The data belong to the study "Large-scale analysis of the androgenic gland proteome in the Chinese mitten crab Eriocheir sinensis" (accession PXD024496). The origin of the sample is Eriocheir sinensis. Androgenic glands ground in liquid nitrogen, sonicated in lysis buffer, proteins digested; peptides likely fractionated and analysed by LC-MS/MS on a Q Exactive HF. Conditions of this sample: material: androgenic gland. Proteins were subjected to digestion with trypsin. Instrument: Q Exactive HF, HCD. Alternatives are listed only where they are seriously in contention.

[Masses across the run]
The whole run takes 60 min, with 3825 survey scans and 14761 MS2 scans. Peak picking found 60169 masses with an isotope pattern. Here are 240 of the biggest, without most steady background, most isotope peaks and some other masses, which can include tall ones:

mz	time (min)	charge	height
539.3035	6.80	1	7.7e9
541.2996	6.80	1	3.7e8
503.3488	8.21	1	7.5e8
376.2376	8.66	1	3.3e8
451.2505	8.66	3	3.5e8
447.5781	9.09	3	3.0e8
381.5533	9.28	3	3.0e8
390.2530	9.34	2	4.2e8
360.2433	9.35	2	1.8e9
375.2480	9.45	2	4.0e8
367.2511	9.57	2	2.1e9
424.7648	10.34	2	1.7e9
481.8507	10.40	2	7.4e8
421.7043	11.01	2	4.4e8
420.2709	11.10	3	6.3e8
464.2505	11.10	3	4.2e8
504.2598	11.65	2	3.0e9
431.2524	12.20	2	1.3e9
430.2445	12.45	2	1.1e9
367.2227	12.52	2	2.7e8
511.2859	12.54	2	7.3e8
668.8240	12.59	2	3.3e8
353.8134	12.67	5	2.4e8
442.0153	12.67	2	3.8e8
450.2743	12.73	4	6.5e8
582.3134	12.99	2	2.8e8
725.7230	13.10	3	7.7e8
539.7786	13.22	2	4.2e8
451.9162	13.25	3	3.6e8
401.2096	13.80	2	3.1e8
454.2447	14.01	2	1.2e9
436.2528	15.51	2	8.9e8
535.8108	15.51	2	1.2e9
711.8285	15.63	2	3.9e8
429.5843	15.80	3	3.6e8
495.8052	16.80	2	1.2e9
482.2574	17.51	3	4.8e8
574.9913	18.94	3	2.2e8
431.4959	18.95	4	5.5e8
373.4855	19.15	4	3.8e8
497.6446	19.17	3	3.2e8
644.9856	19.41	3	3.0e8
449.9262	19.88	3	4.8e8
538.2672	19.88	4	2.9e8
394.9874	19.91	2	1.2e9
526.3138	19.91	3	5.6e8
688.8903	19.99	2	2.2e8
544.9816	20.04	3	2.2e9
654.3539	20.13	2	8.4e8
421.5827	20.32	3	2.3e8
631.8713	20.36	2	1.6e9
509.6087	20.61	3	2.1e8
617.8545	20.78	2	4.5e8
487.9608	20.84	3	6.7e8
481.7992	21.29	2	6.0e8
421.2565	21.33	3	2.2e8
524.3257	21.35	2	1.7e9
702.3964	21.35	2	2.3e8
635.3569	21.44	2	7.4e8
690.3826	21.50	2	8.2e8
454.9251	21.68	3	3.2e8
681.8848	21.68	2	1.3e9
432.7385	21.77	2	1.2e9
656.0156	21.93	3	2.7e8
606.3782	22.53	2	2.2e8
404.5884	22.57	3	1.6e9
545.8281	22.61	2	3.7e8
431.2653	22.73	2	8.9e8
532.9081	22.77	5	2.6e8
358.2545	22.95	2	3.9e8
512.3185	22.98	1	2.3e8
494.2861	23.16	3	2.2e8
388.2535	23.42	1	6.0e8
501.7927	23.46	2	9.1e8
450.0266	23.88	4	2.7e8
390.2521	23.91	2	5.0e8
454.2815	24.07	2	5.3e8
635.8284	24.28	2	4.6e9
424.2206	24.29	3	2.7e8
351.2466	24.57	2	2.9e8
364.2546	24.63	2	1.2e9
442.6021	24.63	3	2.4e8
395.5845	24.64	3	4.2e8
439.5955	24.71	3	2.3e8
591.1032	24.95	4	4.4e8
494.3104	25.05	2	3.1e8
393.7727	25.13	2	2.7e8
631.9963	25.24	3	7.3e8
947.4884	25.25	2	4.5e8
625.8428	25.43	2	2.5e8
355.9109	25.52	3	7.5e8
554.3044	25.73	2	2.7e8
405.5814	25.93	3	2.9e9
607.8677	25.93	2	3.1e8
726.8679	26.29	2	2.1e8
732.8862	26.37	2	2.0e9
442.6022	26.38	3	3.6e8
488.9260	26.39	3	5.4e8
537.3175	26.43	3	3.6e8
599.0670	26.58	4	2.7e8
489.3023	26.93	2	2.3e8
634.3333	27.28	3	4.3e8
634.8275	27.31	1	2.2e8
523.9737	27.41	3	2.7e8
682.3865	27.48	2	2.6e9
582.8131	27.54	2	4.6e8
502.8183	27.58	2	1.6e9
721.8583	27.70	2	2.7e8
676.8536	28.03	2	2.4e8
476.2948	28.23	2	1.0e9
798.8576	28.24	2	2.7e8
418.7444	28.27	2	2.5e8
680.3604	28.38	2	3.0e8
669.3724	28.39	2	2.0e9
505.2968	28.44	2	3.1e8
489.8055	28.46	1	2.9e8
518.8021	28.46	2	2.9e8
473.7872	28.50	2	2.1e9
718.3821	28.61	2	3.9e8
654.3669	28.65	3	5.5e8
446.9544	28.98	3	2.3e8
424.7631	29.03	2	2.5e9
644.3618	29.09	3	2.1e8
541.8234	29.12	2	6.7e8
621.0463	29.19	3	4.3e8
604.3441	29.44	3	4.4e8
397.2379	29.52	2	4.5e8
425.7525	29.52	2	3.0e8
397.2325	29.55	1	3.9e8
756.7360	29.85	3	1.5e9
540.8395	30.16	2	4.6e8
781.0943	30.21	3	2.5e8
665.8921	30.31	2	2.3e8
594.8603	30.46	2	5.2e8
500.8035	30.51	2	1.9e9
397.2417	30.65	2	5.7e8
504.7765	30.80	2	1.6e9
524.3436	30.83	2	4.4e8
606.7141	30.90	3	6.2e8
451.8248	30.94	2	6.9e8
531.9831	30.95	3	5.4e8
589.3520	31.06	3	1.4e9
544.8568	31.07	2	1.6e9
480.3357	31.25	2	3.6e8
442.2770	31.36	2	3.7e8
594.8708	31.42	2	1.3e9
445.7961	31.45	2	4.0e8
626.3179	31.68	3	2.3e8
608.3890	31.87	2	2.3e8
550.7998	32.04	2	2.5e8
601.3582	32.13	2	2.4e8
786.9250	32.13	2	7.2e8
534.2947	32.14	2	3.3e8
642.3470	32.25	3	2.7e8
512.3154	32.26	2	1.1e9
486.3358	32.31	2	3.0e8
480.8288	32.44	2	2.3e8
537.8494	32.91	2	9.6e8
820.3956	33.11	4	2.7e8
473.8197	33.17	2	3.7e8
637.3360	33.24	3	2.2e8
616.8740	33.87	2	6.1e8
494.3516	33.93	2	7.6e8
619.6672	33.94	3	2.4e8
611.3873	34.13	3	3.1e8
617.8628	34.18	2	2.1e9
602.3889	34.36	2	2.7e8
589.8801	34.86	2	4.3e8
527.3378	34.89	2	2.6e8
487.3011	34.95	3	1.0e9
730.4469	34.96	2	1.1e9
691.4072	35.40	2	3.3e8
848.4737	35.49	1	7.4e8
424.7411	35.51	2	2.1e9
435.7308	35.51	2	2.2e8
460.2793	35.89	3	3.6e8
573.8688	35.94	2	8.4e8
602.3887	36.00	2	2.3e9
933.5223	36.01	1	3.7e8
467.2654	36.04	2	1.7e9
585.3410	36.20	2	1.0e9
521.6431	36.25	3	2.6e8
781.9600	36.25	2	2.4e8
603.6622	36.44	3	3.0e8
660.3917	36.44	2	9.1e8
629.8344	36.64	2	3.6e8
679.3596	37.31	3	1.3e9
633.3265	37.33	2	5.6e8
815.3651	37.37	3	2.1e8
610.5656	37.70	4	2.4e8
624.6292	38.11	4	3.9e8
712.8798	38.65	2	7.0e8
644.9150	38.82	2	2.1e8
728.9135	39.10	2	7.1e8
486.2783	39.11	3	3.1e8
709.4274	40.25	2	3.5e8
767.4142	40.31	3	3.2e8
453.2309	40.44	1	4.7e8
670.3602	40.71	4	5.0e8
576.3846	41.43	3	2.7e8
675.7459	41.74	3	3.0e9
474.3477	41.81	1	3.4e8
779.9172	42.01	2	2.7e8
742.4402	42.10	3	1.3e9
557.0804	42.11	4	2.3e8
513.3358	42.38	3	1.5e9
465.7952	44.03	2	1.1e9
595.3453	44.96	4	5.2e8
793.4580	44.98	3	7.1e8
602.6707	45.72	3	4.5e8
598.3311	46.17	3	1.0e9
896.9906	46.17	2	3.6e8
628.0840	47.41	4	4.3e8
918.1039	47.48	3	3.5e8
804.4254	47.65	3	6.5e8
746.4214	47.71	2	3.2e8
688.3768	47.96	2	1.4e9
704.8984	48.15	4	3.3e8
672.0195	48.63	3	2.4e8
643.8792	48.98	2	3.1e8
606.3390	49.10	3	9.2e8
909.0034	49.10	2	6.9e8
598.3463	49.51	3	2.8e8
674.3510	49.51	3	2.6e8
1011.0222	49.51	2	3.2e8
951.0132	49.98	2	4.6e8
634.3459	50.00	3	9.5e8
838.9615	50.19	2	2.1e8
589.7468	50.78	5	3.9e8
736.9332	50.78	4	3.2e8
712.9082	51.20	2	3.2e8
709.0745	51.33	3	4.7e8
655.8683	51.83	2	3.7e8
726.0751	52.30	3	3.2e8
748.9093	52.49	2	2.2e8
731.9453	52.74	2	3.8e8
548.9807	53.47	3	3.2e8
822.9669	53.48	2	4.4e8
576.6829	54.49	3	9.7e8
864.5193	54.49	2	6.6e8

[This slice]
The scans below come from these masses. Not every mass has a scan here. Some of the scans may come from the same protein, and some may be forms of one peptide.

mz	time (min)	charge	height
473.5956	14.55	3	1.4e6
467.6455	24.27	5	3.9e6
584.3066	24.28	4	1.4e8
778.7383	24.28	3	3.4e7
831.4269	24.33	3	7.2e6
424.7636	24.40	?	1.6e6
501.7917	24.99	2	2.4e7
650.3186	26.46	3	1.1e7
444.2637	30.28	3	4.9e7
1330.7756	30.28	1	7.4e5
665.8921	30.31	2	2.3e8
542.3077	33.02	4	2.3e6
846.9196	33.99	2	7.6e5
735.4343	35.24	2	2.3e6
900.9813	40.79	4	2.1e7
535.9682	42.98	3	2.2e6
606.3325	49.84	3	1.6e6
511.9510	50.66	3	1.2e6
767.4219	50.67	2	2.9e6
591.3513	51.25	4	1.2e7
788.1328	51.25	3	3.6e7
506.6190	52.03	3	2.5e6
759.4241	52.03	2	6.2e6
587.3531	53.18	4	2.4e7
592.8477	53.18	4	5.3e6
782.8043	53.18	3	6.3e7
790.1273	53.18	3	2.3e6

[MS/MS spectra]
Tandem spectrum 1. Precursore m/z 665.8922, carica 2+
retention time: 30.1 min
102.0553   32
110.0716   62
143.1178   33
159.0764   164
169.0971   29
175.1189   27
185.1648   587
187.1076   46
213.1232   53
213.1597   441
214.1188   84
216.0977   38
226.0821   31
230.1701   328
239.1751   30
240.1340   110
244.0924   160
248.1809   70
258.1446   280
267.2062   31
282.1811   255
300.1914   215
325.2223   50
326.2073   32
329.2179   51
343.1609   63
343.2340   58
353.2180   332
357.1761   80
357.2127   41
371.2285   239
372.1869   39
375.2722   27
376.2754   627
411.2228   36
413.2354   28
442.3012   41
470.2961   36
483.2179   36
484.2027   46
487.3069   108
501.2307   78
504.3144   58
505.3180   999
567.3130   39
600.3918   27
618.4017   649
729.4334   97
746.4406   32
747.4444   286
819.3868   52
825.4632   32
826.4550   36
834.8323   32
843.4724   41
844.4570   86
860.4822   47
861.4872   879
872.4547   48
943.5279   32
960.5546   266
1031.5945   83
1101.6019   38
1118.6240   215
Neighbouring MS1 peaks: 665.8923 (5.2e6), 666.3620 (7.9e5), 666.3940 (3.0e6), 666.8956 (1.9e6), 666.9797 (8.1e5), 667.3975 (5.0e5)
Top hit: LVSAVNEIEK[TMT6plex] (confident)
Fragment ions: Imm-E at 102.0553; internal SA at 159.0764; internal VS-H2O at 169.0971; a2 at 185.1648; internal VS at 187.1076; b2 at 213.1597; internal VN at 214.1188; internal NE-CO at 216.0977; internal NE-H2O at 226.0821; whole tag at 230.1701; internal VSA-H2O at 240.1340; internal NE at 244.0924; internal VSA at 258.1446; b3-H2O at 282.1811; b3 at 300.1914; internal VNE at 343.1609; a4 at 343.2340; b4-H2O at 353.2180; internal NEI at 357.1761; internal VSAV at 357.2127; b4 at 371.2285; internal SAVN at 372.1869; y1 at 376.2754; a5 at 442.3012; b5 at 470.2961; y2-H2O at 487.3069; y2 at 505.3180; b6-NH3 at 567.3130; y3-H2O at 600.3918; y3 at 618.4017; y4-H2O at 729.4334; y4 at 747.4444; y5-H2O at 843.4724; y5-NH3 at 844.4570; y5 at 861.4872; y6-NH3 at 943.5279; y6 at 960.5546; y7 at 1031.5945; y8-NH3 at 1101.6019; y8 at 1118.6240

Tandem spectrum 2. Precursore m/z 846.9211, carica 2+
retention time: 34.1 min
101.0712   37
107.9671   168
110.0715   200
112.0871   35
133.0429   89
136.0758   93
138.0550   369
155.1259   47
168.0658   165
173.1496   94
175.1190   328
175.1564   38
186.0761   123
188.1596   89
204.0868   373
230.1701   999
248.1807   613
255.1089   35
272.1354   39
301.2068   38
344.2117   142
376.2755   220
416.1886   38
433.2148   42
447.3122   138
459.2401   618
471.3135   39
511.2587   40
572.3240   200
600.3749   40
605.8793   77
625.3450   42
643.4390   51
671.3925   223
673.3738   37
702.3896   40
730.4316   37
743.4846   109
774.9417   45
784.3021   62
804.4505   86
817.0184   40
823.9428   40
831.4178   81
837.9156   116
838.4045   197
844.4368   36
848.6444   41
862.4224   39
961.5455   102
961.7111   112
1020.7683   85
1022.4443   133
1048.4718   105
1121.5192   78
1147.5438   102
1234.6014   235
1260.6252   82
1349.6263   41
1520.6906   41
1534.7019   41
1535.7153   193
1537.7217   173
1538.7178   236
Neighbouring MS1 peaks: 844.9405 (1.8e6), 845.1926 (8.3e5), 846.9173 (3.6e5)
Top hit: [TMT6plex]-NDLVC[Carbamidomethyl]C[Carbamidomethyl]GVLSGNR (confident)
Fragment ions: Imm-R-NH3 at 112.0871; Imm-C(cam) at 133.0429; y1 at 175.1190; whole tag at 230.1701; y2-NH3 at 272.1354; b1 at 344.2117; y4-NH3 at 416.1886; y4 at 433.2148; b2 at 459.2401; b3 at 572.3240; b4 at 671.3925; y7 at 702.3896; b5 at 831.4178; prec-H2O^2+ at 837.9156; prec-NH3^2+ at 838.4045; y8 at 862.4224; y9 at 1022.4443; b7 at 1048.4718; y10 at 1121.5192; b8 at 1147.5438; y11 at 1234.6014; b9 at 1260.6252; y12 at 1349.6263

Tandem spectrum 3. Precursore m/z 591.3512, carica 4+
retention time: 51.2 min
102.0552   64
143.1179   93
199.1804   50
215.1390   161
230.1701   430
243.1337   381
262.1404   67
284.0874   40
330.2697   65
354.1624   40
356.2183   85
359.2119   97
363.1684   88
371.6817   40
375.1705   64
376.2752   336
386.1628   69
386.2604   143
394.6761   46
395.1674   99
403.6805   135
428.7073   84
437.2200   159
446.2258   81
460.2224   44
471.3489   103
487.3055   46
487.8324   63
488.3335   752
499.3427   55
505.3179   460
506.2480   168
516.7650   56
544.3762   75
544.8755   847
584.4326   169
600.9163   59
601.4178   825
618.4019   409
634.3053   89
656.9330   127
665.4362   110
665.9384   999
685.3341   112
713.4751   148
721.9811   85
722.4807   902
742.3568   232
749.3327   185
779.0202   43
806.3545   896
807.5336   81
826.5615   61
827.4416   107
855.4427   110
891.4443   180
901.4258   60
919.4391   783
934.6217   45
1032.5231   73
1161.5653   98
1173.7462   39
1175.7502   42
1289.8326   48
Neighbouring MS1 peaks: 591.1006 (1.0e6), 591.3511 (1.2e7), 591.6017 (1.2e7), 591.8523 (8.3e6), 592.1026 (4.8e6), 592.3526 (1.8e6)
Top hit: [TMT6plex]-EM[Oxidation]QDGILELIK[TMT6plex]IEK[TMT6plex] (confident)
Fragment ions: Imm-E at 102.0552; internal LE-CO at 215.1390; whole tag at 230.1701; internal LE at 243.1337; internal ILE at 356.2183; b1 at 359.2119; y1 at 376.2752; internal IK[TMT6plex] at 471.3489; y2-H2O at 487.3055; y4^2+ at 488.3335; y2 at 505.3179; b2 at 506.2480; y5^2+ at 544.8755; internal LIK[TMT6plex] at 584.4326; y6^2+ at 601.4178; y3 at 618.4019; b3 at 634.3053; y7-H2O^2+ at 656.9330; y7^2+ at 665.9384; b4-CH4SO at 685.3341; y8-H2O^2+ at 713.4751; y8^2+ at 722.4807; b5-CH4SO at 742.3568; b4 at 749.3327; y9^2+ at 779.0202; b5 at 806.3545; y10^2+ at 807.5336; b6-CH4SO at 855.4427; a6 at 891.4443; b6-H2O at 901.4258; b6 at 919.4391; b7 at 1032.5231; b8 at 1161.5653

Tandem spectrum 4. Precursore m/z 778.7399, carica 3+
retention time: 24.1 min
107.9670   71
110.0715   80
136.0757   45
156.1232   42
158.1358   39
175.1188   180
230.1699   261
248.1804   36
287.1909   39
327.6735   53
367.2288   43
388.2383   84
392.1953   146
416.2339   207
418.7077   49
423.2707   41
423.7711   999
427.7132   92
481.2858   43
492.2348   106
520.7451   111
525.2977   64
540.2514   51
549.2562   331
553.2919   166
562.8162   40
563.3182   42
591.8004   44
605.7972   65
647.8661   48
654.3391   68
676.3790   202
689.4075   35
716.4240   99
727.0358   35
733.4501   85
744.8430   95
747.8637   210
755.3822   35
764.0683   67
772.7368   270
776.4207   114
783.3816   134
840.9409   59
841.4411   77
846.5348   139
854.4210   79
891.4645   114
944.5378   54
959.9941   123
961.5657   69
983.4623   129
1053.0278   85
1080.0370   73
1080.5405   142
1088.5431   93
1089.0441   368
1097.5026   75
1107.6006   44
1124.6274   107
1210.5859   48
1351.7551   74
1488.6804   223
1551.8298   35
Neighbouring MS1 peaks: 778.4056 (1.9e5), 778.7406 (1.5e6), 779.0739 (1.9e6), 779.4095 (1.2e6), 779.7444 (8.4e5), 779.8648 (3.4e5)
Top hit: [TMT6plex]-GEHTEAEGGIYDISNK[TMT6plex]R (confident)
Fragment ions: Imm-H at 110.0715; Imm-Y at 136.0757; y1 at 175.1188; whole tag at 230.1699; b1 at 287.1909; b4^2+ at 327.6735; y4^2+ at 367.2288; a2 at 388.2383; b5^2+ at 392.1953; b2 at 416.2339; b6-H2O^2+ at 418.7077; y5^2+ at 423.7711; b6^2+ at 427.7132; y6^2+ at 481.2858; b7^2+ at 492.2348; b8^2+ at 520.7451; a3 at 525.2977; b9-H2O^2+ at 540.2514; b9^2+ at 549.2562; b3 at 553.2919; y7^2+ at 562.8162; y7^2+ isotope at 563.3182; b10^2+ at 605.7972; y9^2+ at 647.8661; b4 at 654.3391; y10^2+ at 676.3790; y4-NH3 at 716.4240; y4 at 733.4501; b12^2+ at 744.8430; a5 at 755.3822; prec-H2O^3+ at 772.7368; y12^2+ at 776.4207; b5 at 783.3816; y13^2+ at 840.9409; y13^2+ isotope at 841.4411; y5 at 846.5348; b6 at 854.4210; y14^2+ at 891.4645; y6-NH3 at 944.5378; y15^2+ at 959.9941; y6 at 961.5657; b7 at 983.4623; b9 at 1097.5026; y7-NH3 at 1107.6006; y7 at 1124.6274; b10 at 1210.5859; y10 at 1351.7551; b12 at 1488.6804; y12 at 1551.8298

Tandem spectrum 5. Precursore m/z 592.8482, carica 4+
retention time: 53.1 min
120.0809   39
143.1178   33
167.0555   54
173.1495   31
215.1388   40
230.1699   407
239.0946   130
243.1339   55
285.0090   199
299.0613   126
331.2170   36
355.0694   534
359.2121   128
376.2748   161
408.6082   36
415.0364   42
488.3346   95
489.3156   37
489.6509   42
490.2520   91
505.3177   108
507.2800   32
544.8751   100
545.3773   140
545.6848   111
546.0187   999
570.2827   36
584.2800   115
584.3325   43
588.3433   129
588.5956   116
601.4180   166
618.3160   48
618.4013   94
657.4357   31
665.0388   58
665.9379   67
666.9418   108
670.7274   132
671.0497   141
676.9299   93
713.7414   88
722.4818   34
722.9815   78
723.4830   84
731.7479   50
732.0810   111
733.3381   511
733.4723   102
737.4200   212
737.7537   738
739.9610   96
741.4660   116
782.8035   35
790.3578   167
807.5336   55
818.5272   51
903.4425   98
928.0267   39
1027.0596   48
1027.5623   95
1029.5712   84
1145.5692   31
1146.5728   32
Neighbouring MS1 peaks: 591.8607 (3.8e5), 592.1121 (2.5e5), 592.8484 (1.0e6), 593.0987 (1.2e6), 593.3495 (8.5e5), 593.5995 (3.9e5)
Against scan 3, this peptide measures about 5.99 Da heavier. The peaks in common include that scan's b1, y1, y2, y3, y4^2+, y5^2+ and y6^2+.
Top hit: [TMT6plex]-EMQDGILELIK[TMT6plex]IEK[TMT6plex] with a sodium ion in place of a proton (+21.982 Da); the site is not settled (fairly confident)
Fragment ions: internal IE-CO at 215.1388; whole tag at 230.1699; internal IE at 243.1339; a1 at 331.2170; b1 at 359.2121; y1 at 376.2748; y4^2+ at 488.3346; y8^3+ at 489.3156; y8^3+ isotope at 489.6509; b2 at 490.2520; y2 at 505.3177; y5^2+ at 544.8751; y10^3+ at 546.0187; prec-H2O^4+ at 588.3433; prec-NH3^4+ at 588.5956; y6^2+ at 601.4180; b3 at 618.3160; y3 at 618.4013; y13^3+ at 670.7274; y7^2+ at 676.9299; b4 at 733.3381; y8^2+ at 733.4723; b5 at 790.3578; y10^2+ at 818.5272; b6 at 903.4425

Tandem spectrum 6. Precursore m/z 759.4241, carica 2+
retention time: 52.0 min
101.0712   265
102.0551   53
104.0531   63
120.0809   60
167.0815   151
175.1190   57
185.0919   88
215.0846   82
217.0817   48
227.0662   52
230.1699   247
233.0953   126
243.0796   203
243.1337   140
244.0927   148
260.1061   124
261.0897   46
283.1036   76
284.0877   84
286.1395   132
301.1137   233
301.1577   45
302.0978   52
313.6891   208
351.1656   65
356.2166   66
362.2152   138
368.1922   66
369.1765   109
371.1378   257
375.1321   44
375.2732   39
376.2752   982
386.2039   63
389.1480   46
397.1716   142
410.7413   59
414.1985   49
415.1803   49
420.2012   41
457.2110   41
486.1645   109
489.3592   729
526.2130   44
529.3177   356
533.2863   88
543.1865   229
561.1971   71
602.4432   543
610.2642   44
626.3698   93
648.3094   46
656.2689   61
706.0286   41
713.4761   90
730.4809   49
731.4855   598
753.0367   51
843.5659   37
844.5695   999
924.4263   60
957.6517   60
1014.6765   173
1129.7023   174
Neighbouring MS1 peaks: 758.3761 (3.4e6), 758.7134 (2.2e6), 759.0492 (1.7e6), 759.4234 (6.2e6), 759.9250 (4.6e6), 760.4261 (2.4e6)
Top hit: EMQDGILELIK[TMT6plex] (confident)
Fragment ions: Imm-Q at 101.0712; a1 at 102.0551; Imm-M at 104.0531; whole tag at 230.1699; a2 at 233.0953; b2-H2O at 243.0796; internal LE at 243.1337; internal QD at 244.0927; internal MQ at 260.1061; b2 at 261.0897; internal DGI at 286.1395; internal QDG at 301.1137; internal ILE at 356.2166; b3-H2O at 371.1378; internal MQD at 375.1321; y1 at 376.2752; b3 at 389.1480; internal QDGI at 414.1985; b4-H2O at 486.1645; y2 at 489.3592; b5-H2O at 543.1865; b5 at 561.1971; y3 at 602.4432; b6-H2O at 656.2689; y4-H2O at 713.4761; y4 at 731.4855; y5 at 844.5695; y6 at 957.6517; y7 at 1014.6765; y8 at 1129.7023

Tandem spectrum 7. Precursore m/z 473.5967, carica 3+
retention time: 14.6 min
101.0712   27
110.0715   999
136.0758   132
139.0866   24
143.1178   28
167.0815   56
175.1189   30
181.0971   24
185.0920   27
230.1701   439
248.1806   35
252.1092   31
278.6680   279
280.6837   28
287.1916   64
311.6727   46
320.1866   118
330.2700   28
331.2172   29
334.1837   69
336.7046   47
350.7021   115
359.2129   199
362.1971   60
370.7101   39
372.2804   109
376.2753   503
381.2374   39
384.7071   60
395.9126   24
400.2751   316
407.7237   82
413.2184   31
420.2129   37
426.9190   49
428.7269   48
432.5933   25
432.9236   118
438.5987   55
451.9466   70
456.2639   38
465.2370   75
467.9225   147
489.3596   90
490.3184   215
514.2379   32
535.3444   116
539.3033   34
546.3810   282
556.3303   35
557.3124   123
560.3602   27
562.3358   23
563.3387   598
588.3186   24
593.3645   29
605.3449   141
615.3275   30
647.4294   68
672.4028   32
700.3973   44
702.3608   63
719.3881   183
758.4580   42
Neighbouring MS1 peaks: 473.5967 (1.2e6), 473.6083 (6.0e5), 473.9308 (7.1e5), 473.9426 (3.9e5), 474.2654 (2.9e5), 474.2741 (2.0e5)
Top hit: [TMT6plex]-GIYHNDNK[TMT6plex] (confident)
Fragment ions: Imm-H at 110.0715; Imm-Y at 136.0758; whole tag at 230.1701; internal HN at 252.1092; b1 at 287.1916; b4^2+ at 350.7021; a2 at 372.2804; y1 at 376.2753; b2 at 400.2751; b5^2+ at 407.7237; y5-NH3^2+ at 420.2129; y5^2+ at 428.7269; b6^2+ at 465.2370; prec-NH3^3+ at 467.9225; y2 at 490.3184; a3 at 535.3444; b3 at 563.3387; y3-NH3 at 588.3186; y3 at 605.3449; a4 at 672.4028; b4 at 700.3973; y4-NH3 at 702.3608; y4 at 719.3881

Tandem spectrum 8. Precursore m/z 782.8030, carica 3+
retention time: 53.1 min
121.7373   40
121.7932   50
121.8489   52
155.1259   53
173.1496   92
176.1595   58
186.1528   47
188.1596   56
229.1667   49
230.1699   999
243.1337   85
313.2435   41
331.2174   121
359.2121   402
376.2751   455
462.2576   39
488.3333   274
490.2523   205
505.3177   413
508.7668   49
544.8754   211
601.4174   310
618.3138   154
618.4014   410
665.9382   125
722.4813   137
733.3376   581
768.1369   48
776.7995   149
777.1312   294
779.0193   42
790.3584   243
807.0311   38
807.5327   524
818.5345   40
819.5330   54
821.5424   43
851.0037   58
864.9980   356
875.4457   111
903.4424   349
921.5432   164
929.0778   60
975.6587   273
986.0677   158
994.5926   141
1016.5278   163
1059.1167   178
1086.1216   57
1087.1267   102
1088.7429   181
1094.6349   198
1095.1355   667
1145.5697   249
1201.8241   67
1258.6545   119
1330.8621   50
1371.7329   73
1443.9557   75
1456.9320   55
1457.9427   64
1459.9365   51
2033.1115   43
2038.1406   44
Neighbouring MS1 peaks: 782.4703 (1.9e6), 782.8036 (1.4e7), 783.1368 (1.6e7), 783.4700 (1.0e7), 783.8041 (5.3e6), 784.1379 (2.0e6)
Relative to scan 3, the neutral mass is about 15.99 Da lighter. Recurring here: scan 3's y3, y4^2+, y5^2+, y6^2+, y7^2+, y8^2+, y9^2+ and y10^2+. Moved by the same mass: scan 3's b2 to 490.2523, b3 to 618.3138, b4 to 733.3376, b5 to 790.3584, b6 to 903.4424.
Top hit: [TMT6plex]-EMQDGILELIK[TMT6plex]IEK[TMT6plex] (confident)
Fragment ions: whole tag at 230.1699; internal LE at 243.1337; a1 at 331.2174; b1 at 359.2121; y1 at 376.2751; a2 at 462.2576; y4^2+ at 488.3333; b2 at 490.2523; y2 at 505.3177; y5^2+ at 544.8754; y6^2+ at 601.4174; b3 at 618.3138; y3 at 618.4014; y7^2+ at 665.9382; y8^2+ at 722.4813; b4 at 733.3376; prec-H2O^3+ at 776.7995; prec-NH3^3+ at 777.1312; y9^2+ at 779.0193; b5 at 790.3584; y10^2+ at 807.5327; b11^2+ at 864.9980; a6 at 875.4457; b6 at 903.4424; b12^2+ at 921.5432; y12^2+ at 929.0778; y4 at 975.6587; b13^2+ at 986.0677; y13^2+ at 994.5926; b7 at 1016.5278; y5 at 1088.7429; b8 at 1145.5697; y6 at 1201.8241; b9 at 1258.6545; y7 at 1330.8621; b10 at 1371.7329; y8 at 1443.9557

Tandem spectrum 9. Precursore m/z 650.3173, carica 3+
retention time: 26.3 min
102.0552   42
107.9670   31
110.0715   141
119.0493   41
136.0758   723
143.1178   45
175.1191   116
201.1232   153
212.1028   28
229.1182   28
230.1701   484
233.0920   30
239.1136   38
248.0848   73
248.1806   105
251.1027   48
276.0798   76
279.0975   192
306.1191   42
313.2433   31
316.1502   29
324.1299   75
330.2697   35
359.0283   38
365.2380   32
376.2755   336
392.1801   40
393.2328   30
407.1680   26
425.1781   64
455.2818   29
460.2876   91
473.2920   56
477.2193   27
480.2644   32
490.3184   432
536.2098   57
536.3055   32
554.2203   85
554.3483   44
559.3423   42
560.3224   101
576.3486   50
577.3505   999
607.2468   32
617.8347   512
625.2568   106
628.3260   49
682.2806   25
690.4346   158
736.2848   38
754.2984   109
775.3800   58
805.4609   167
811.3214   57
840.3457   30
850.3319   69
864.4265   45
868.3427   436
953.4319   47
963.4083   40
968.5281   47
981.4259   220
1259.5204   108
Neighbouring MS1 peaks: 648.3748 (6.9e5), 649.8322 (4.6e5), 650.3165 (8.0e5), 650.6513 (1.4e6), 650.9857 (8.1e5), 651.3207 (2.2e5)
Top hit: GEHTEAEGGIYDISNK[TMT6plex] (confident)
Fragment ions: Imm-E at 102.0552; Imm-H at 110.0715; Imm-Y at 136.0758; internal IS at 201.1232; internal DI at 229.1182; whole tag at 230.1701; internal HT at 239.1136; internal YD-CO at 251.1027; internal YD at 279.0975; b3-H2O at 306.1191; internal DIS at 316.1502; b3 at 324.1299; y1 at 376.2755; internal IYD at 392.1801; b4-H2O at 407.1680; b4 at 425.1781; y2-NH3 at 473.2920; y2 at 490.3184; b5-H2O at 536.2098; b5 at 554.2203; y3-H2O at 559.3423; y3-NH3 at 560.3224; y3 at 577.3505; b6-H2O at 607.2468; b6 at 625.2568; y4 at 690.4346; b7-H2O at 736.2848; b7 at 754.2984; y5 at 805.4609; b8 at 811.3214; a9 at 840.3457; b9-H2O at 850.3319; b9 at 868.3427; a10 at 953.4319; b10-H2O at 963.4083; y6 at 968.5281; b10 at 981.4259; b12 at 1259.5204

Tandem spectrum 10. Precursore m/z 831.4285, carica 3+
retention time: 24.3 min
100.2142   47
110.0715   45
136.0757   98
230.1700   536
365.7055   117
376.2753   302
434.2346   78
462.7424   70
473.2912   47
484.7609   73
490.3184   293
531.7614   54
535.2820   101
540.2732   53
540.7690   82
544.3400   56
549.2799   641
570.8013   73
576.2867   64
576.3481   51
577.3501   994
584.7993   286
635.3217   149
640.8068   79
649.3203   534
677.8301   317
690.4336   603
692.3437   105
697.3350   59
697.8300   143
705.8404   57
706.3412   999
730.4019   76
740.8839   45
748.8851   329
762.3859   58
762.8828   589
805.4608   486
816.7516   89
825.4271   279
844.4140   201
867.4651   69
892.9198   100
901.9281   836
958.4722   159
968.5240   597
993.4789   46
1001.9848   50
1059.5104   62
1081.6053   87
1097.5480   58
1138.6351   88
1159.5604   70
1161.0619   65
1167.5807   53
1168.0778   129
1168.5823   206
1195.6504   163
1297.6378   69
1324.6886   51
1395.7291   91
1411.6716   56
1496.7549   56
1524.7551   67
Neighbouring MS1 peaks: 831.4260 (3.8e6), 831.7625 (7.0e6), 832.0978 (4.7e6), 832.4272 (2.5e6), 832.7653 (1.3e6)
Compared with scan 9, the neutral mass is about 543.33 Da heavier. Recurring here: scan 9's y1, y2, y3, y4 and y5. Moved by the same mass: that scan's b3 to 867.4651 (b6 here), b5 to 1097.5480 (b8 here), b6 to 1168.5823 (b9 here), b7 to 1297.6378 (b10 here), b9 to 1411.6716 (b12 here).
Top hit: [TMT6plex]-GTRGEHTEAEGGIYDISNK[TMT6plex] (confident)
Fragment ions: Imm-H at 110.0715; Imm-Y at 136.0757; whole tag at 230.1700; b5^2+ at 365.7055; y1 at 376.2753; b6^2+ at 434.2346; y2-NH3 at 473.2912; b7^2+ at 484.7609; y2 at 490.3184; b8-H2O^2+ at 540.2732; b8-NH3^2+ at 540.7690; b3 at 544.3400; b8^2+ at 549.2799; b9-NH3^2+ at 576.2867; y3 at 577.3501; b9^2+ at 584.7993; b10-NH3^2+ at 640.8068; b10^2+ at 649.3203; b11^2+ at 677.8301; y4 at 690.4336; b12-H2O^2+ at 697.3350; b12-NH3^2+ at 697.8300; b12^2+ at 706.3412; b5 at 730.4019; b13^2+ at 762.8828; y5 at 805.4608; prec-H2O^3+ at 825.4271; b14^2+ at 844.4140; b6 at 867.4651; b15-H2O^2+ at 892.9198; b15^2+ at 901.9281; b16^2+ at 958.4722; b17-NH3^2+ at 993.4789; b17^2+ at 1001.9848; y7 at 1081.6053; b8 at 1097.5480; y8 at 1138.6351; b9 at 1168.5823; y9 at 1195.6504; b10 at 1297.6378; y10 at 1324.6886; y11 at 1395.7291; b12 at 1411.6716; a13 at 1496.7549; b13 at 1524.7551

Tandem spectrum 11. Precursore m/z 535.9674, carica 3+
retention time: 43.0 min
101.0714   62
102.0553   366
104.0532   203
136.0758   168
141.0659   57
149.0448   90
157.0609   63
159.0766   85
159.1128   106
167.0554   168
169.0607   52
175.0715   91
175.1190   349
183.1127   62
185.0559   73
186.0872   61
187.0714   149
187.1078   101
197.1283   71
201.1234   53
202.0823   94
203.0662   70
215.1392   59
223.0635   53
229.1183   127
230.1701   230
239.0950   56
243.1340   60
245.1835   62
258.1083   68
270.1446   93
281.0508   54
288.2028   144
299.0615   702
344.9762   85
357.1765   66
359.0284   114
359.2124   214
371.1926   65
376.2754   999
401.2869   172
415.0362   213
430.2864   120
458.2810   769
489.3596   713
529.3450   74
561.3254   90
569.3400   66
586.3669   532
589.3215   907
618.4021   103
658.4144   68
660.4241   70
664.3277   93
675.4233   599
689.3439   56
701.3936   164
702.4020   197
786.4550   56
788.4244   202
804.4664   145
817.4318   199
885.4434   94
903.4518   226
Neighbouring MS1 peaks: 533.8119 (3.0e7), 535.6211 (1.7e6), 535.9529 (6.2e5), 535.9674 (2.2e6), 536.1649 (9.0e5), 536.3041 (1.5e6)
Top hit: VSSTLSNLEGELK[TMT6plex] (confident)
Fragment ions: Imm-E at 102.0553; a2 at 159.1128; b2 at 187.1078; whole tag at 230.1701; y2^2+ at 245.1835; b4-H2O at 357.1765; y1 at 376.2754; y2 at 489.3596; y3 at 618.4021; y4 at 675.4233; b7 at 689.3439; y11-H2O^2+ at 701.3936; y5-H2O at 786.4550; y5 at 804.4664

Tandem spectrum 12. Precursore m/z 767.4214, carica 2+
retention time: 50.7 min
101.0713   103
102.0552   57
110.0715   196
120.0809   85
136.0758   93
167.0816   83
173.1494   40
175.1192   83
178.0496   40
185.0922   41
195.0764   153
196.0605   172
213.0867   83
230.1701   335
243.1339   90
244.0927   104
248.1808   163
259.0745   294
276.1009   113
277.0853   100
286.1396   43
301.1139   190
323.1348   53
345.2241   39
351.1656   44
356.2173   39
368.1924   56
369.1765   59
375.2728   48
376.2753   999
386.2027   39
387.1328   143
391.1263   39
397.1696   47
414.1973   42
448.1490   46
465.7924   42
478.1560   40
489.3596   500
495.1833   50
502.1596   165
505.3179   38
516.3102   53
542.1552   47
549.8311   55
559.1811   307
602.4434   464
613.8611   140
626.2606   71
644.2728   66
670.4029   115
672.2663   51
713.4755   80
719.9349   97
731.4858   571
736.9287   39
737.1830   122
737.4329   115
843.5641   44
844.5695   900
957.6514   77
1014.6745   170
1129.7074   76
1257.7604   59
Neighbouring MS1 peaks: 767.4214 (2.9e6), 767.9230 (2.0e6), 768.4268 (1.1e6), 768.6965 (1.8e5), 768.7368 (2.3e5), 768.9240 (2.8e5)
Relative to scan 6, the neutral mass is about 15.99 Da heavier. Shared peaks include that scan's y1, y2, y3, y4, y5, y6, y7 and y8. Shifted by that mass: scan 6's b2 to 277.0853.
Top hit: EM[Oxidation]QDGILELIK[TMT6plex] (confident)
Fragment ions: Imm-Q at 101.0713; a1 at 102.0552; b2-CH4SO at 213.0867; whole tag at 230.1701; internal LE at 243.1339; internal QD at 244.0927; b2-H2O at 259.0745; internal M[Oxidation]Q at 276.1009; b2 at 277.0853; internal DGI at 286.1396; internal QDG at 301.1139; internal ILE at 356.2173; y1 at 376.2753; b3-H2O at 387.1328; internal M[Oxidation]QD at 391.1263; internal QDGI at 414.1973; internal M[Oxidation]QDG at 448.1490; y2 at 489.3596; b4-H2O at 502.1596; b5-H2O at 559.1811; y3 at 602.4434; b6-H2O at 672.2663; y4-H2O at 713.4755; y4 at 731.4858; y5 at 844.5695; y6 at 957.6514; y7 at 1014.6745; y8 at 1129.7074; y9 at 1257.7604

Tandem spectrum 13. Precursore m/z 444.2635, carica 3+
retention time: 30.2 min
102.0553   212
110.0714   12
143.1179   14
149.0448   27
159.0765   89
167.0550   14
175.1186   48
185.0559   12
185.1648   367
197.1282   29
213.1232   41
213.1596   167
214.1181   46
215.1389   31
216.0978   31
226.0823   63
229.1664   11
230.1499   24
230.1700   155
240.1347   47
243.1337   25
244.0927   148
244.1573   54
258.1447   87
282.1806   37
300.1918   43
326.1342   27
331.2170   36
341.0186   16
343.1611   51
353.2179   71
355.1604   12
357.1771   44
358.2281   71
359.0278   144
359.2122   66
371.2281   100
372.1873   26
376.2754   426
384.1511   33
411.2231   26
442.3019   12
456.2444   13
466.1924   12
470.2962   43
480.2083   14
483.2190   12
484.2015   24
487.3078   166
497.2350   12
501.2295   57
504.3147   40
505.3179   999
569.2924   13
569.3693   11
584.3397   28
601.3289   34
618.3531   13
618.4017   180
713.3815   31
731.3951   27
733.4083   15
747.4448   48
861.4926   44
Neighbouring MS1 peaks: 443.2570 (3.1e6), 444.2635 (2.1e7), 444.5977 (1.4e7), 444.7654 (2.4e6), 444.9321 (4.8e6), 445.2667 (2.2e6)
The same neutral mass as scan 1, in a different charge state and at about the same time. Shared peaks include scan 1's b3, b4, b5, y1, y2, y3, y4 and y5.
Top hit: LVSAVNEIEK[TMT6plex] (confident)
Fragment ions: Imm-E at 102.0553; internal SA at 159.0765; a2 at 185.1648; b2 at 213.1596; internal VN at 214.1181; internal EI-CO at 215.1389; internal NE-CO at 216.0978; internal NE-H2O at 226.0823; whole tag at 230.1700; internal VSA-H2O at 240.1347; internal EI at 243.1337; internal NE at 244.0927; y2-H2O^2+ at 244.1573; internal VSA at 258.1447; b3-H2O at 282.1806; b3 at 300.1918; internal VNE at 343.1611; b4-H2O at 353.2179; internal NEI at 357.1771; b4 at 371.2281; internal SAVN at 372.1873; y1 at 376.2754; a5 at 442.3019; internal VNEI at 456.2444; b5 at 470.2962; y2-H2O at 487.3078; y2 at 505.3179; b6 at 584.3397; y3 at 618.4017; b7 at 713.3815; y4 at 747.4448; y5 at 861.4926

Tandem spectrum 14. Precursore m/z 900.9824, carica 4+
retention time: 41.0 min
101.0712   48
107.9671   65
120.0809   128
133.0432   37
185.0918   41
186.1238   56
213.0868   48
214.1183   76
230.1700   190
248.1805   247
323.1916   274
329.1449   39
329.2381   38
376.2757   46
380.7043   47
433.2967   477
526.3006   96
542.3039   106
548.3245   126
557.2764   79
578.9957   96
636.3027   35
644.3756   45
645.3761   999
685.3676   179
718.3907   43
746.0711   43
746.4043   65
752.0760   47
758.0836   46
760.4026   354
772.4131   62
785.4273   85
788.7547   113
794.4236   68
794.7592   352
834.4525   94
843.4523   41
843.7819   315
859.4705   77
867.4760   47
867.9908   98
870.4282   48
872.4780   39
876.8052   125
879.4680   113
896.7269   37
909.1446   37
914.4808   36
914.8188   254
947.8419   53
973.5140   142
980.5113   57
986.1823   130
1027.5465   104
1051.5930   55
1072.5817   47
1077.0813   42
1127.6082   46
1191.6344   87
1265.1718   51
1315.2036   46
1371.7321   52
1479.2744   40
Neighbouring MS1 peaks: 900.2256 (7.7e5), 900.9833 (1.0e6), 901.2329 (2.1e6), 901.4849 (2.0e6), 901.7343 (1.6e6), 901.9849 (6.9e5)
Top hit: [TMT6plex]-Q[Ammonia-loss]TDK[TMT6plex]HPNK[TMT6plex]DFGDVTQFVNVDPDGK[TMT6plex] (leaning)
Fragment ions: Imm-Q at 101.0712; Imm-F at 120.0809; internal DP-CO at 185.0918; internal VN-CO at 186.1238; internal DP at 213.0868; internal VN at 214.1183; whole tag at 230.1700; y4^2+ at 323.1916; internal NVD at 329.1449; y1 at 376.2757; y5^2+ at 380.7043; y2 at 433.2967; b5^2+ at 526.3006; y3 at 548.3245; b3 at 557.2764; b9^3+ at 578.9957; y4 at 645.3761; b12^3+ at 685.3676; b13^3+ at 718.3907; b14^3+ at 752.0760; y5 at 760.4026; b15^3+ at 794.7592; b16^3+ at 843.7819; y6 at 859.4705; b9^2+ at 867.9908; b17^3+ at 876.8052; prec-NH3^4+ at 896.7269; b18^3+ at 914.8188; b19^3+ at 947.8419; y7 at 973.5140; b20^3+ at 986.1823; b12^2+ at 1027.5465; b5 at 1051.5930; y8 at 1072.5817; b13^2+ at 1077.0813; b14^2+ at 1127.6082; b15^2+ at 1191.6344; b16^2+ at 1265.1718; b18^2+ at 1371.7321

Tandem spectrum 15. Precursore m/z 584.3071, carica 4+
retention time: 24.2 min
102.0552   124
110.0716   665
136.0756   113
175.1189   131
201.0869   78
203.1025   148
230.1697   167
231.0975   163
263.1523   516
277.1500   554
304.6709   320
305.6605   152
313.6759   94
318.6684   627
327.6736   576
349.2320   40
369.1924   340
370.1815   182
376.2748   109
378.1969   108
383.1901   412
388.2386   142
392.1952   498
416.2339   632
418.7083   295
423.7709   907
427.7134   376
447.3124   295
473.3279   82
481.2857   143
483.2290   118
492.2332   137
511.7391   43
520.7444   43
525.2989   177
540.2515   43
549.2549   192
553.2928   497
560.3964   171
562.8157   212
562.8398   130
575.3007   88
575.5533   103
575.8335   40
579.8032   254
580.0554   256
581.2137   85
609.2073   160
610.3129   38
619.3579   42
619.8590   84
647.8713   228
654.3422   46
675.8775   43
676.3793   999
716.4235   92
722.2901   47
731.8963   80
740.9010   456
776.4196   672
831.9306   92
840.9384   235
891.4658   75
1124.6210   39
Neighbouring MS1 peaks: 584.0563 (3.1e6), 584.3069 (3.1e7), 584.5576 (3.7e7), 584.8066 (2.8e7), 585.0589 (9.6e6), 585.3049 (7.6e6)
The same neutral mass as scan 4, in a different charge state and at about the same time. The peaks in common include scan 4's y6^2+, y7, y7^2+, y9^2+, y10^2+, y12^2+, y13^2+ and y14^2+.
Top hit: [TMT6plex]-GEHTEAEGGIYDISNK[TMT6plex]R (confident)
Fragment ions: Imm-E at 102.0552; Imm-H at 110.0716; Imm-Y at 136.0756; y1 at 175.1189; internal EA at 201.0869; internal TE-CO at 203.1025; whole tag at 230.1697; internal TE at 231.0975; b3^2+ at 277.1500; b4-H2O^2+ at 318.6684; b4^2+ at 327.6736; b5-H2O^2+ at 383.1901; a2 at 388.2386; b5^2+ at 392.1952; b2 at 416.2339; b6-H2O^2+ at 418.7083; y5^2+ at 423.7709; b6^2+ at 427.7134; y6^2+ at 481.2857; b7-H2O^2+ at 483.2290; b7^2+ at 492.2332; b8-H2O^2+ at 511.7391; b8^2+ at 520.7444; a3 at 525.2989; b9-H2O^2+ at 540.2515; b9^2+ at 549.2549; b3 at 553.2928; y7^2+ at 562.8157; prec-H2O^4+ at 579.8032; prec-NH3^4+ at 580.0554; y8^2+ at 619.3579; y9^2+ at 647.8713; b4 at 654.3422; y10^2+ at 676.3793; y4-NH3 at 716.4235; y11-H2O^2+ at 731.8963; y11^2+ at 740.9010; y12^2+ at 776.4196; y13-H2O^2+ at 831.9306; y13^2+ at 840.9384; y14^2+ at 891.4658; y7 at 1124.6210

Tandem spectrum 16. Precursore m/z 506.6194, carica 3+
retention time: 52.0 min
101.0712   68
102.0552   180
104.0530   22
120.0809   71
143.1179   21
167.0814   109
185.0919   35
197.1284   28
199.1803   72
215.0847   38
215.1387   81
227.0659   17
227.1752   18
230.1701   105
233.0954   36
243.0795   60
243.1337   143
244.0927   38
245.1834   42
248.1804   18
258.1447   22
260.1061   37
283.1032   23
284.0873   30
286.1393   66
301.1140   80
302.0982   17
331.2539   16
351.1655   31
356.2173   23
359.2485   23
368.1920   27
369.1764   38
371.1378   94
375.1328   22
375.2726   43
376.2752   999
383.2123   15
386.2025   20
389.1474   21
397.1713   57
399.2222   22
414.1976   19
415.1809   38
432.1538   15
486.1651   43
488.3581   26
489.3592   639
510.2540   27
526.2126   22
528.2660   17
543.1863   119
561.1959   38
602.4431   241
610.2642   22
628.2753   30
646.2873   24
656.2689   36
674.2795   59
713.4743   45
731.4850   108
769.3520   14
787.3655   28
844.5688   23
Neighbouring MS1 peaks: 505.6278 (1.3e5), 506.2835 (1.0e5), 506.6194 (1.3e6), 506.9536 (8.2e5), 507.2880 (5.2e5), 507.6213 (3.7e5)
The same neutral mass as scan 6, at another charge and at about the same time. The peaks in common include that scan's b3, b5, y1, y2, y3, y4 and y5.
Top hit: EMQDGILELIK[TMT6plex] (confident)
Fragment ions: Imm-Q at 101.0712; a1 at 102.0552; Imm-M at 104.0530; internal IL-CO at 199.1803; internal LE-CO at 215.1387; internal IL at 227.1752; whole tag at 230.1701; a2 at 233.0954; b2-H2O at 243.0795; internal LE at 243.1337; internal QD at 244.0927; y2^2+ at 245.1834; internal MQ at 260.1061; internal DGI at 286.1393; internal QDG at 301.1140; internal ILE at 356.2173; y1-NH3 at 359.2485; b3-H2O at 371.1378; internal MQD at 375.1328; y1 at 376.2752; b3 at 389.1474; internal DGIL at 399.2222; internal QDGI at 414.1976; internal MQDG at 432.1538; b4-H2O at 486.1651; y2 at 489.3592; b5-H2O at 543.1863; b5 at 561.1959; y3 at 602.4431; a6 at 646.2873; b6-H2O at 656.2689; b6 at 674.2795; y4-H2O at 713.4743; y4 at 731.4850; b7-H2O at 769.3520; b7 at 787.3655; y5 at 844.5688

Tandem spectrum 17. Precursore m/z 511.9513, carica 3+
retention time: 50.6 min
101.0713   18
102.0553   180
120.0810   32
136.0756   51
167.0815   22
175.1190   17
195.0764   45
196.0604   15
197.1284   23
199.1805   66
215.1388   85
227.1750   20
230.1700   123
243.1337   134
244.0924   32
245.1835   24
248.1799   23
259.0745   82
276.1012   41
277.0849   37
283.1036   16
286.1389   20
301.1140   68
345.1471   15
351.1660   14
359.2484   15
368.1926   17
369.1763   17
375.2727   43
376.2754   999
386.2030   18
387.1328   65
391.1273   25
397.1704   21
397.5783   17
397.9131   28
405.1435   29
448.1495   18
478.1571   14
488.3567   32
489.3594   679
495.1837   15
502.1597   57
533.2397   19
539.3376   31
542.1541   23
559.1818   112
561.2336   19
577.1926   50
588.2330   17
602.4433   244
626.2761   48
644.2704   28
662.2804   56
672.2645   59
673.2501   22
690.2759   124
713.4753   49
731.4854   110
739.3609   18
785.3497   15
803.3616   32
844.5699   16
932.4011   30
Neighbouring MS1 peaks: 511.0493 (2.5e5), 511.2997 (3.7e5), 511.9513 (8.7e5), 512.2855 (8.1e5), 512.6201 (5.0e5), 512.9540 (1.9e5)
The same neutral mass as scan 12, in a different charge state and at about the same time. Recurring here: that scan's b2, y1, y2, y3, y4 and y5.
Top hit: EM[Oxidation]QDGILELIK[TMT6plex] (confident)
Fragment ions: Imm-Q at 101.0713; a1 at 102.0553; internal IL-CO at 199.1805; internal LE-CO at 215.1388; internal IL at 227.1750; whole tag at 230.1700; internal LE at 243.1337; internal QD at 244.0924; y2^2+ at 245.1835; b2-H2O at 259.0745; internal M[Oxidation]Q at 276.1012; b2 at 277.0849; internal DGI at 286.1389; internal QDG at 301.1140; y1-NH3 at 359.2484; y1 at 376.2754; b3-H2O at 387.1328; internal M[Oxidation]QD at 391.1273; b3 at 405.1435; internal M[Oxidation]QDG at 448.1495; y2 at 489.3594; b4-H2O at 502.1597; b5-H2O at 559.1818; b5 at 577.1926; y3 at 602.4433; b6-CH4SO at 626.2761; a6 at 662.2804; b6-H2O at 672.2645; b6-NH3 at 673.2501; b6 at 690.2759; y4-H2O at 713.4753; y4 at 731.4854; b7-CH4SO at 739.3609; b7-H2O at 785.3497; b7 at 803.3616; y5 at 844.5699; b8 at 932.4011

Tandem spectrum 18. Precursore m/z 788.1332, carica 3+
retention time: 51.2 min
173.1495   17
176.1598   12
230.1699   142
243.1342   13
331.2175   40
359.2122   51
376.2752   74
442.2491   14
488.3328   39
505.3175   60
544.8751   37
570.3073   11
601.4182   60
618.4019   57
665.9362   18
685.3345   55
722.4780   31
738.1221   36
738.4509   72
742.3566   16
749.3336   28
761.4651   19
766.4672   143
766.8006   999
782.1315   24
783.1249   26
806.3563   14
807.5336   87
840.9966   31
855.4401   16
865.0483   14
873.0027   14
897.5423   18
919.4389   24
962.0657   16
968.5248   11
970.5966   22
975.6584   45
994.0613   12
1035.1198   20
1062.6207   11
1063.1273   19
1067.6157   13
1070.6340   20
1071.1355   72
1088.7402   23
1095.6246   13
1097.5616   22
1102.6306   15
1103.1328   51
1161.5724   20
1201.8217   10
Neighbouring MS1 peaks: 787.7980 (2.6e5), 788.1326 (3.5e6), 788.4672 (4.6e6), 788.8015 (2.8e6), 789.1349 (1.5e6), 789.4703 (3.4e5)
Same neutral mass as scan 3, in a different charge state and at about the same time. Shared peaks include that scan's y2, y3, y4^2+, y5^2+, y6^2+, y7^2+, y8^2+ and y10^2+.
Top hit: [TMT6plex]-EM[Oxidation]QDGILELIK[TMT6plex]IEK[TMT6plex] (confident)
Fragment ions: whole tag at 230.1699; a1 at 331.2175; b1 at 359.2122; y1 at 376.2752; b2-CH4SO at 442.2491; y4^2+ at 488.3328; y2 at 505.3175; y5^2+ at 544.8751; b3-CH4SO at 570.3073; y6^2+ at 601.4182; y3 at 618.4019; y7^2+ at 665.9362; b4-CH4SO at 685.3345; y8^2+ at 722.4780; b5-CH4SO at 742.3566; b4 at 749.3336; prec-CH4SO^3+ at 766.8006; prec-H2O^3+ at 782.1315; b5 at 806.3563; y10^2+ at 807.5336; b6-CH4SO at 855.4401; y11^2+ at 865.0483; b11^2+ at 873.0027; b6 at 919.4389; b7-CH4SO at 968.5248; y4 at 975.6584; b13^2+ at 994.0613; y5 at 1088.7402; b8-CH4SO at 1097.5616; b8 at 1161.5724; y6 at 1201.8217

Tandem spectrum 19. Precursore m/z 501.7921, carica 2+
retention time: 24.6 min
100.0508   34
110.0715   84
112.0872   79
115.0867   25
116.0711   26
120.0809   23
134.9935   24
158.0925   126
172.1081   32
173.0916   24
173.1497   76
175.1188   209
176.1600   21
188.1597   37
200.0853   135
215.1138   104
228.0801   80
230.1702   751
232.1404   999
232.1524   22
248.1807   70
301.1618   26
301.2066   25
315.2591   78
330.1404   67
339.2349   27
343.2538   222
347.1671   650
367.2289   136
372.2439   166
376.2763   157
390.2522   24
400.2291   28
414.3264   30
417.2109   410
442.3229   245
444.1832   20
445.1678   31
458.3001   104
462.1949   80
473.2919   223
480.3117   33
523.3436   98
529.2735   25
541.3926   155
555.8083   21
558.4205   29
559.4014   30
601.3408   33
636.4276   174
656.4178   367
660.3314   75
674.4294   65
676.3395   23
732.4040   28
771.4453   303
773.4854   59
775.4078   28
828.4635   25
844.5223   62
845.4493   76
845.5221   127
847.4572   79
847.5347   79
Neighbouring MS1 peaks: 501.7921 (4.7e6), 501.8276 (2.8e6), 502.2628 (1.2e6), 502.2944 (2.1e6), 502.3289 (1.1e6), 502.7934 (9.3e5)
Top hit: [TMT6plex]-LEEVAGR (leaning)
Fragment ions: Imm-R-NH3 at 112.0872; y1-NH3 at 158.0925; y1 at 175.1188; y2-NH3 at 215.1138; whole tag at 230.1702; y2 at 232.1404; a1 at 315.2591; b1 at 343.2538; b3 at 601.3408; y6 at 660.3314; b5 at 771.4453; b6 at 828.4635

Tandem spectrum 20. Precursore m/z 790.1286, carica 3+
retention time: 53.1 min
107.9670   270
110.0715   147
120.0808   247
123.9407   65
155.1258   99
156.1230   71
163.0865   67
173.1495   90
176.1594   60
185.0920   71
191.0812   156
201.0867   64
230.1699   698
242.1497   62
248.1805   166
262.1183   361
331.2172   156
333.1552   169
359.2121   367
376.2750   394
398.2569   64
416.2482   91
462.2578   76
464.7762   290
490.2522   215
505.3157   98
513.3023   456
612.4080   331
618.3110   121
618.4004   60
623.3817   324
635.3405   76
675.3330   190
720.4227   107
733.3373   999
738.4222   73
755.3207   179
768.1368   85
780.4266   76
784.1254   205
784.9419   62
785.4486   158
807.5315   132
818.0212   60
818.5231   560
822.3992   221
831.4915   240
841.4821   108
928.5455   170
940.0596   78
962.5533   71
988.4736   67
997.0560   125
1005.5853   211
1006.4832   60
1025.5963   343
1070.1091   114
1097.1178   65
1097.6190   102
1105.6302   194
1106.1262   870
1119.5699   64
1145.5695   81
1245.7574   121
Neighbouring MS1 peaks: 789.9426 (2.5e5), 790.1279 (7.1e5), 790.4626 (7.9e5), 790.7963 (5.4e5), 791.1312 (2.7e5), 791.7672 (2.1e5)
The same neutral mass and time as scan 5, whose b2, b3, b4, y2, y3 and y10^2+ are here too. So it is probably the same peptide, although on its own this scan gives no match.
Top hit: unknown

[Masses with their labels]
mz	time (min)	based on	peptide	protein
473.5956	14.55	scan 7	[TMT6plex]-GIYHNDNK[TMT6plex]	Arginine kinase (Q9NH48)
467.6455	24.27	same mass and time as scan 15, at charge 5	[TMT6plex]-GEHTEAEGGIYDISNK[TMT6plex]R	Arginine kinase (Q9NH48)
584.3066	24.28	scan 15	[TMT6plex]-GEHTEAEGGIYDISNK[TMT6plex]R	Arginine kinase (Q9NH48)
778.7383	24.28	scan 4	[TMT6plex]-GEHTEAEGGIYDISNK[TMT6plex]R	Arginine kinase (Q9NH48)
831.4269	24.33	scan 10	[TMT6plex]-GTRGEHTEAEGGIYDISNK[TMT6plex]	Arginine kinase (Q9NH48)
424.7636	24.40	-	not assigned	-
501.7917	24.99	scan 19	[TMT6plex]-LEEVAGR (uncertain)	Arginine kinase (Q9NH48), if the peptide is right
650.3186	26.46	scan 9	GEHTEAEGGIYDISNK[TMT6plex]	Arginine kinase (Q9NH48)
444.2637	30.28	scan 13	LVSAVNEIEK[TMT6plex]	Arginine kinase (Q9NH48)
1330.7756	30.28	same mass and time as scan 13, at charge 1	LVSAVNEIEK[TMT6plex]	Arginine kinase (Q9NH48)
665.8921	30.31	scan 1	LVSAVNEIEK[TMT6plex]	Arginine kinase (Q9NH48)
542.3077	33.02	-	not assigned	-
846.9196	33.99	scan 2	[TMT6plex]-NDLVC[Carbamidomethyl]C[Carbamidomethyl]GVLSGNR	IRP
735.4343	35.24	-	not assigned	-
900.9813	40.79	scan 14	[TMT6plex]-Q[Ammonia-loss]TDK[TMT6plex]HPNK[TMT6plex]DFGDVTQFVNVDPDGK[TMT6plex] (uncertain)	Arginine kinase (Q9NH48), if the peptide is right
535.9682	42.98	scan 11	VSSTLSNLEGELK[TMT6plex]	Arginine kinase (Q9NH48)
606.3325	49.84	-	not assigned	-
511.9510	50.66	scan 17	EM[Oxidation]QDGILELIK[TMT6plex]	Arginine kinase (Q9NH48)
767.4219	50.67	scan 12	EM[Oxidation]QDGILELIK[TMT6plex]	Arginine kinase (Q9NH48)
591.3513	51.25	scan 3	[TMT6plex]-EM[Oxidation]QDGILELIK[TMT6plex]IEK[TMT6plex]	Arginine kinase (Q9NH48)
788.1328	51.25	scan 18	[TMT6plex]-EM[Oxidation]QDGILELIK[TMT6plex]IEK[TMT6plex]	Arginine kinase (Q9NH48)
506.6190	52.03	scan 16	EMQDGILELIK[TMT6plex]	Arginine kinase (Q9NH48)
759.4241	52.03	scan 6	EMQDGILELIK[TMT6plex]	Arginine kinase (Q9NH48)
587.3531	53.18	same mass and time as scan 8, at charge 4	[TMT6plex]-EMQDGILELIK[TMT6plex]IEK[TMT6plex]	Arginine kinase (Q9NH48)
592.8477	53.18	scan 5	[TMT6plex]-EMQDGILELIK[TMT6plex]IEK[TMT6plex] plus a sodium ion in place of a proton (+21.982 Da), site not determined	Arginine kinase (Q9NH48)
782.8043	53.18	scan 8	[TMT6plex]-EMQDGILELIK[TMT6plex]IEK[TMT6plex]	Arginine kinase (Q9NH48)
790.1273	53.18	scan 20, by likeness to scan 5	[TMT6plex]-EMQDGILELIK[TMT6plex]IEK[TMT6plex] with a sodium ion in place of a proton (+21.982 Da) (unlocalised)	Arginine kinase (Q9NH48)

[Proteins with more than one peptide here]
- Scans 1, 3, 4, 5, 6, 7, 8, 9, 10, 11, 12, 13, 15, 16, 17 and 18: 8 peptides of Arginine kinase (Q9NH48, Eriocheir sinensis). These scans cover residues 152-164, 209-216, 246-255, 310-329 and 341-354 of its 357 residues. Scans 14 and 19 may belong here too.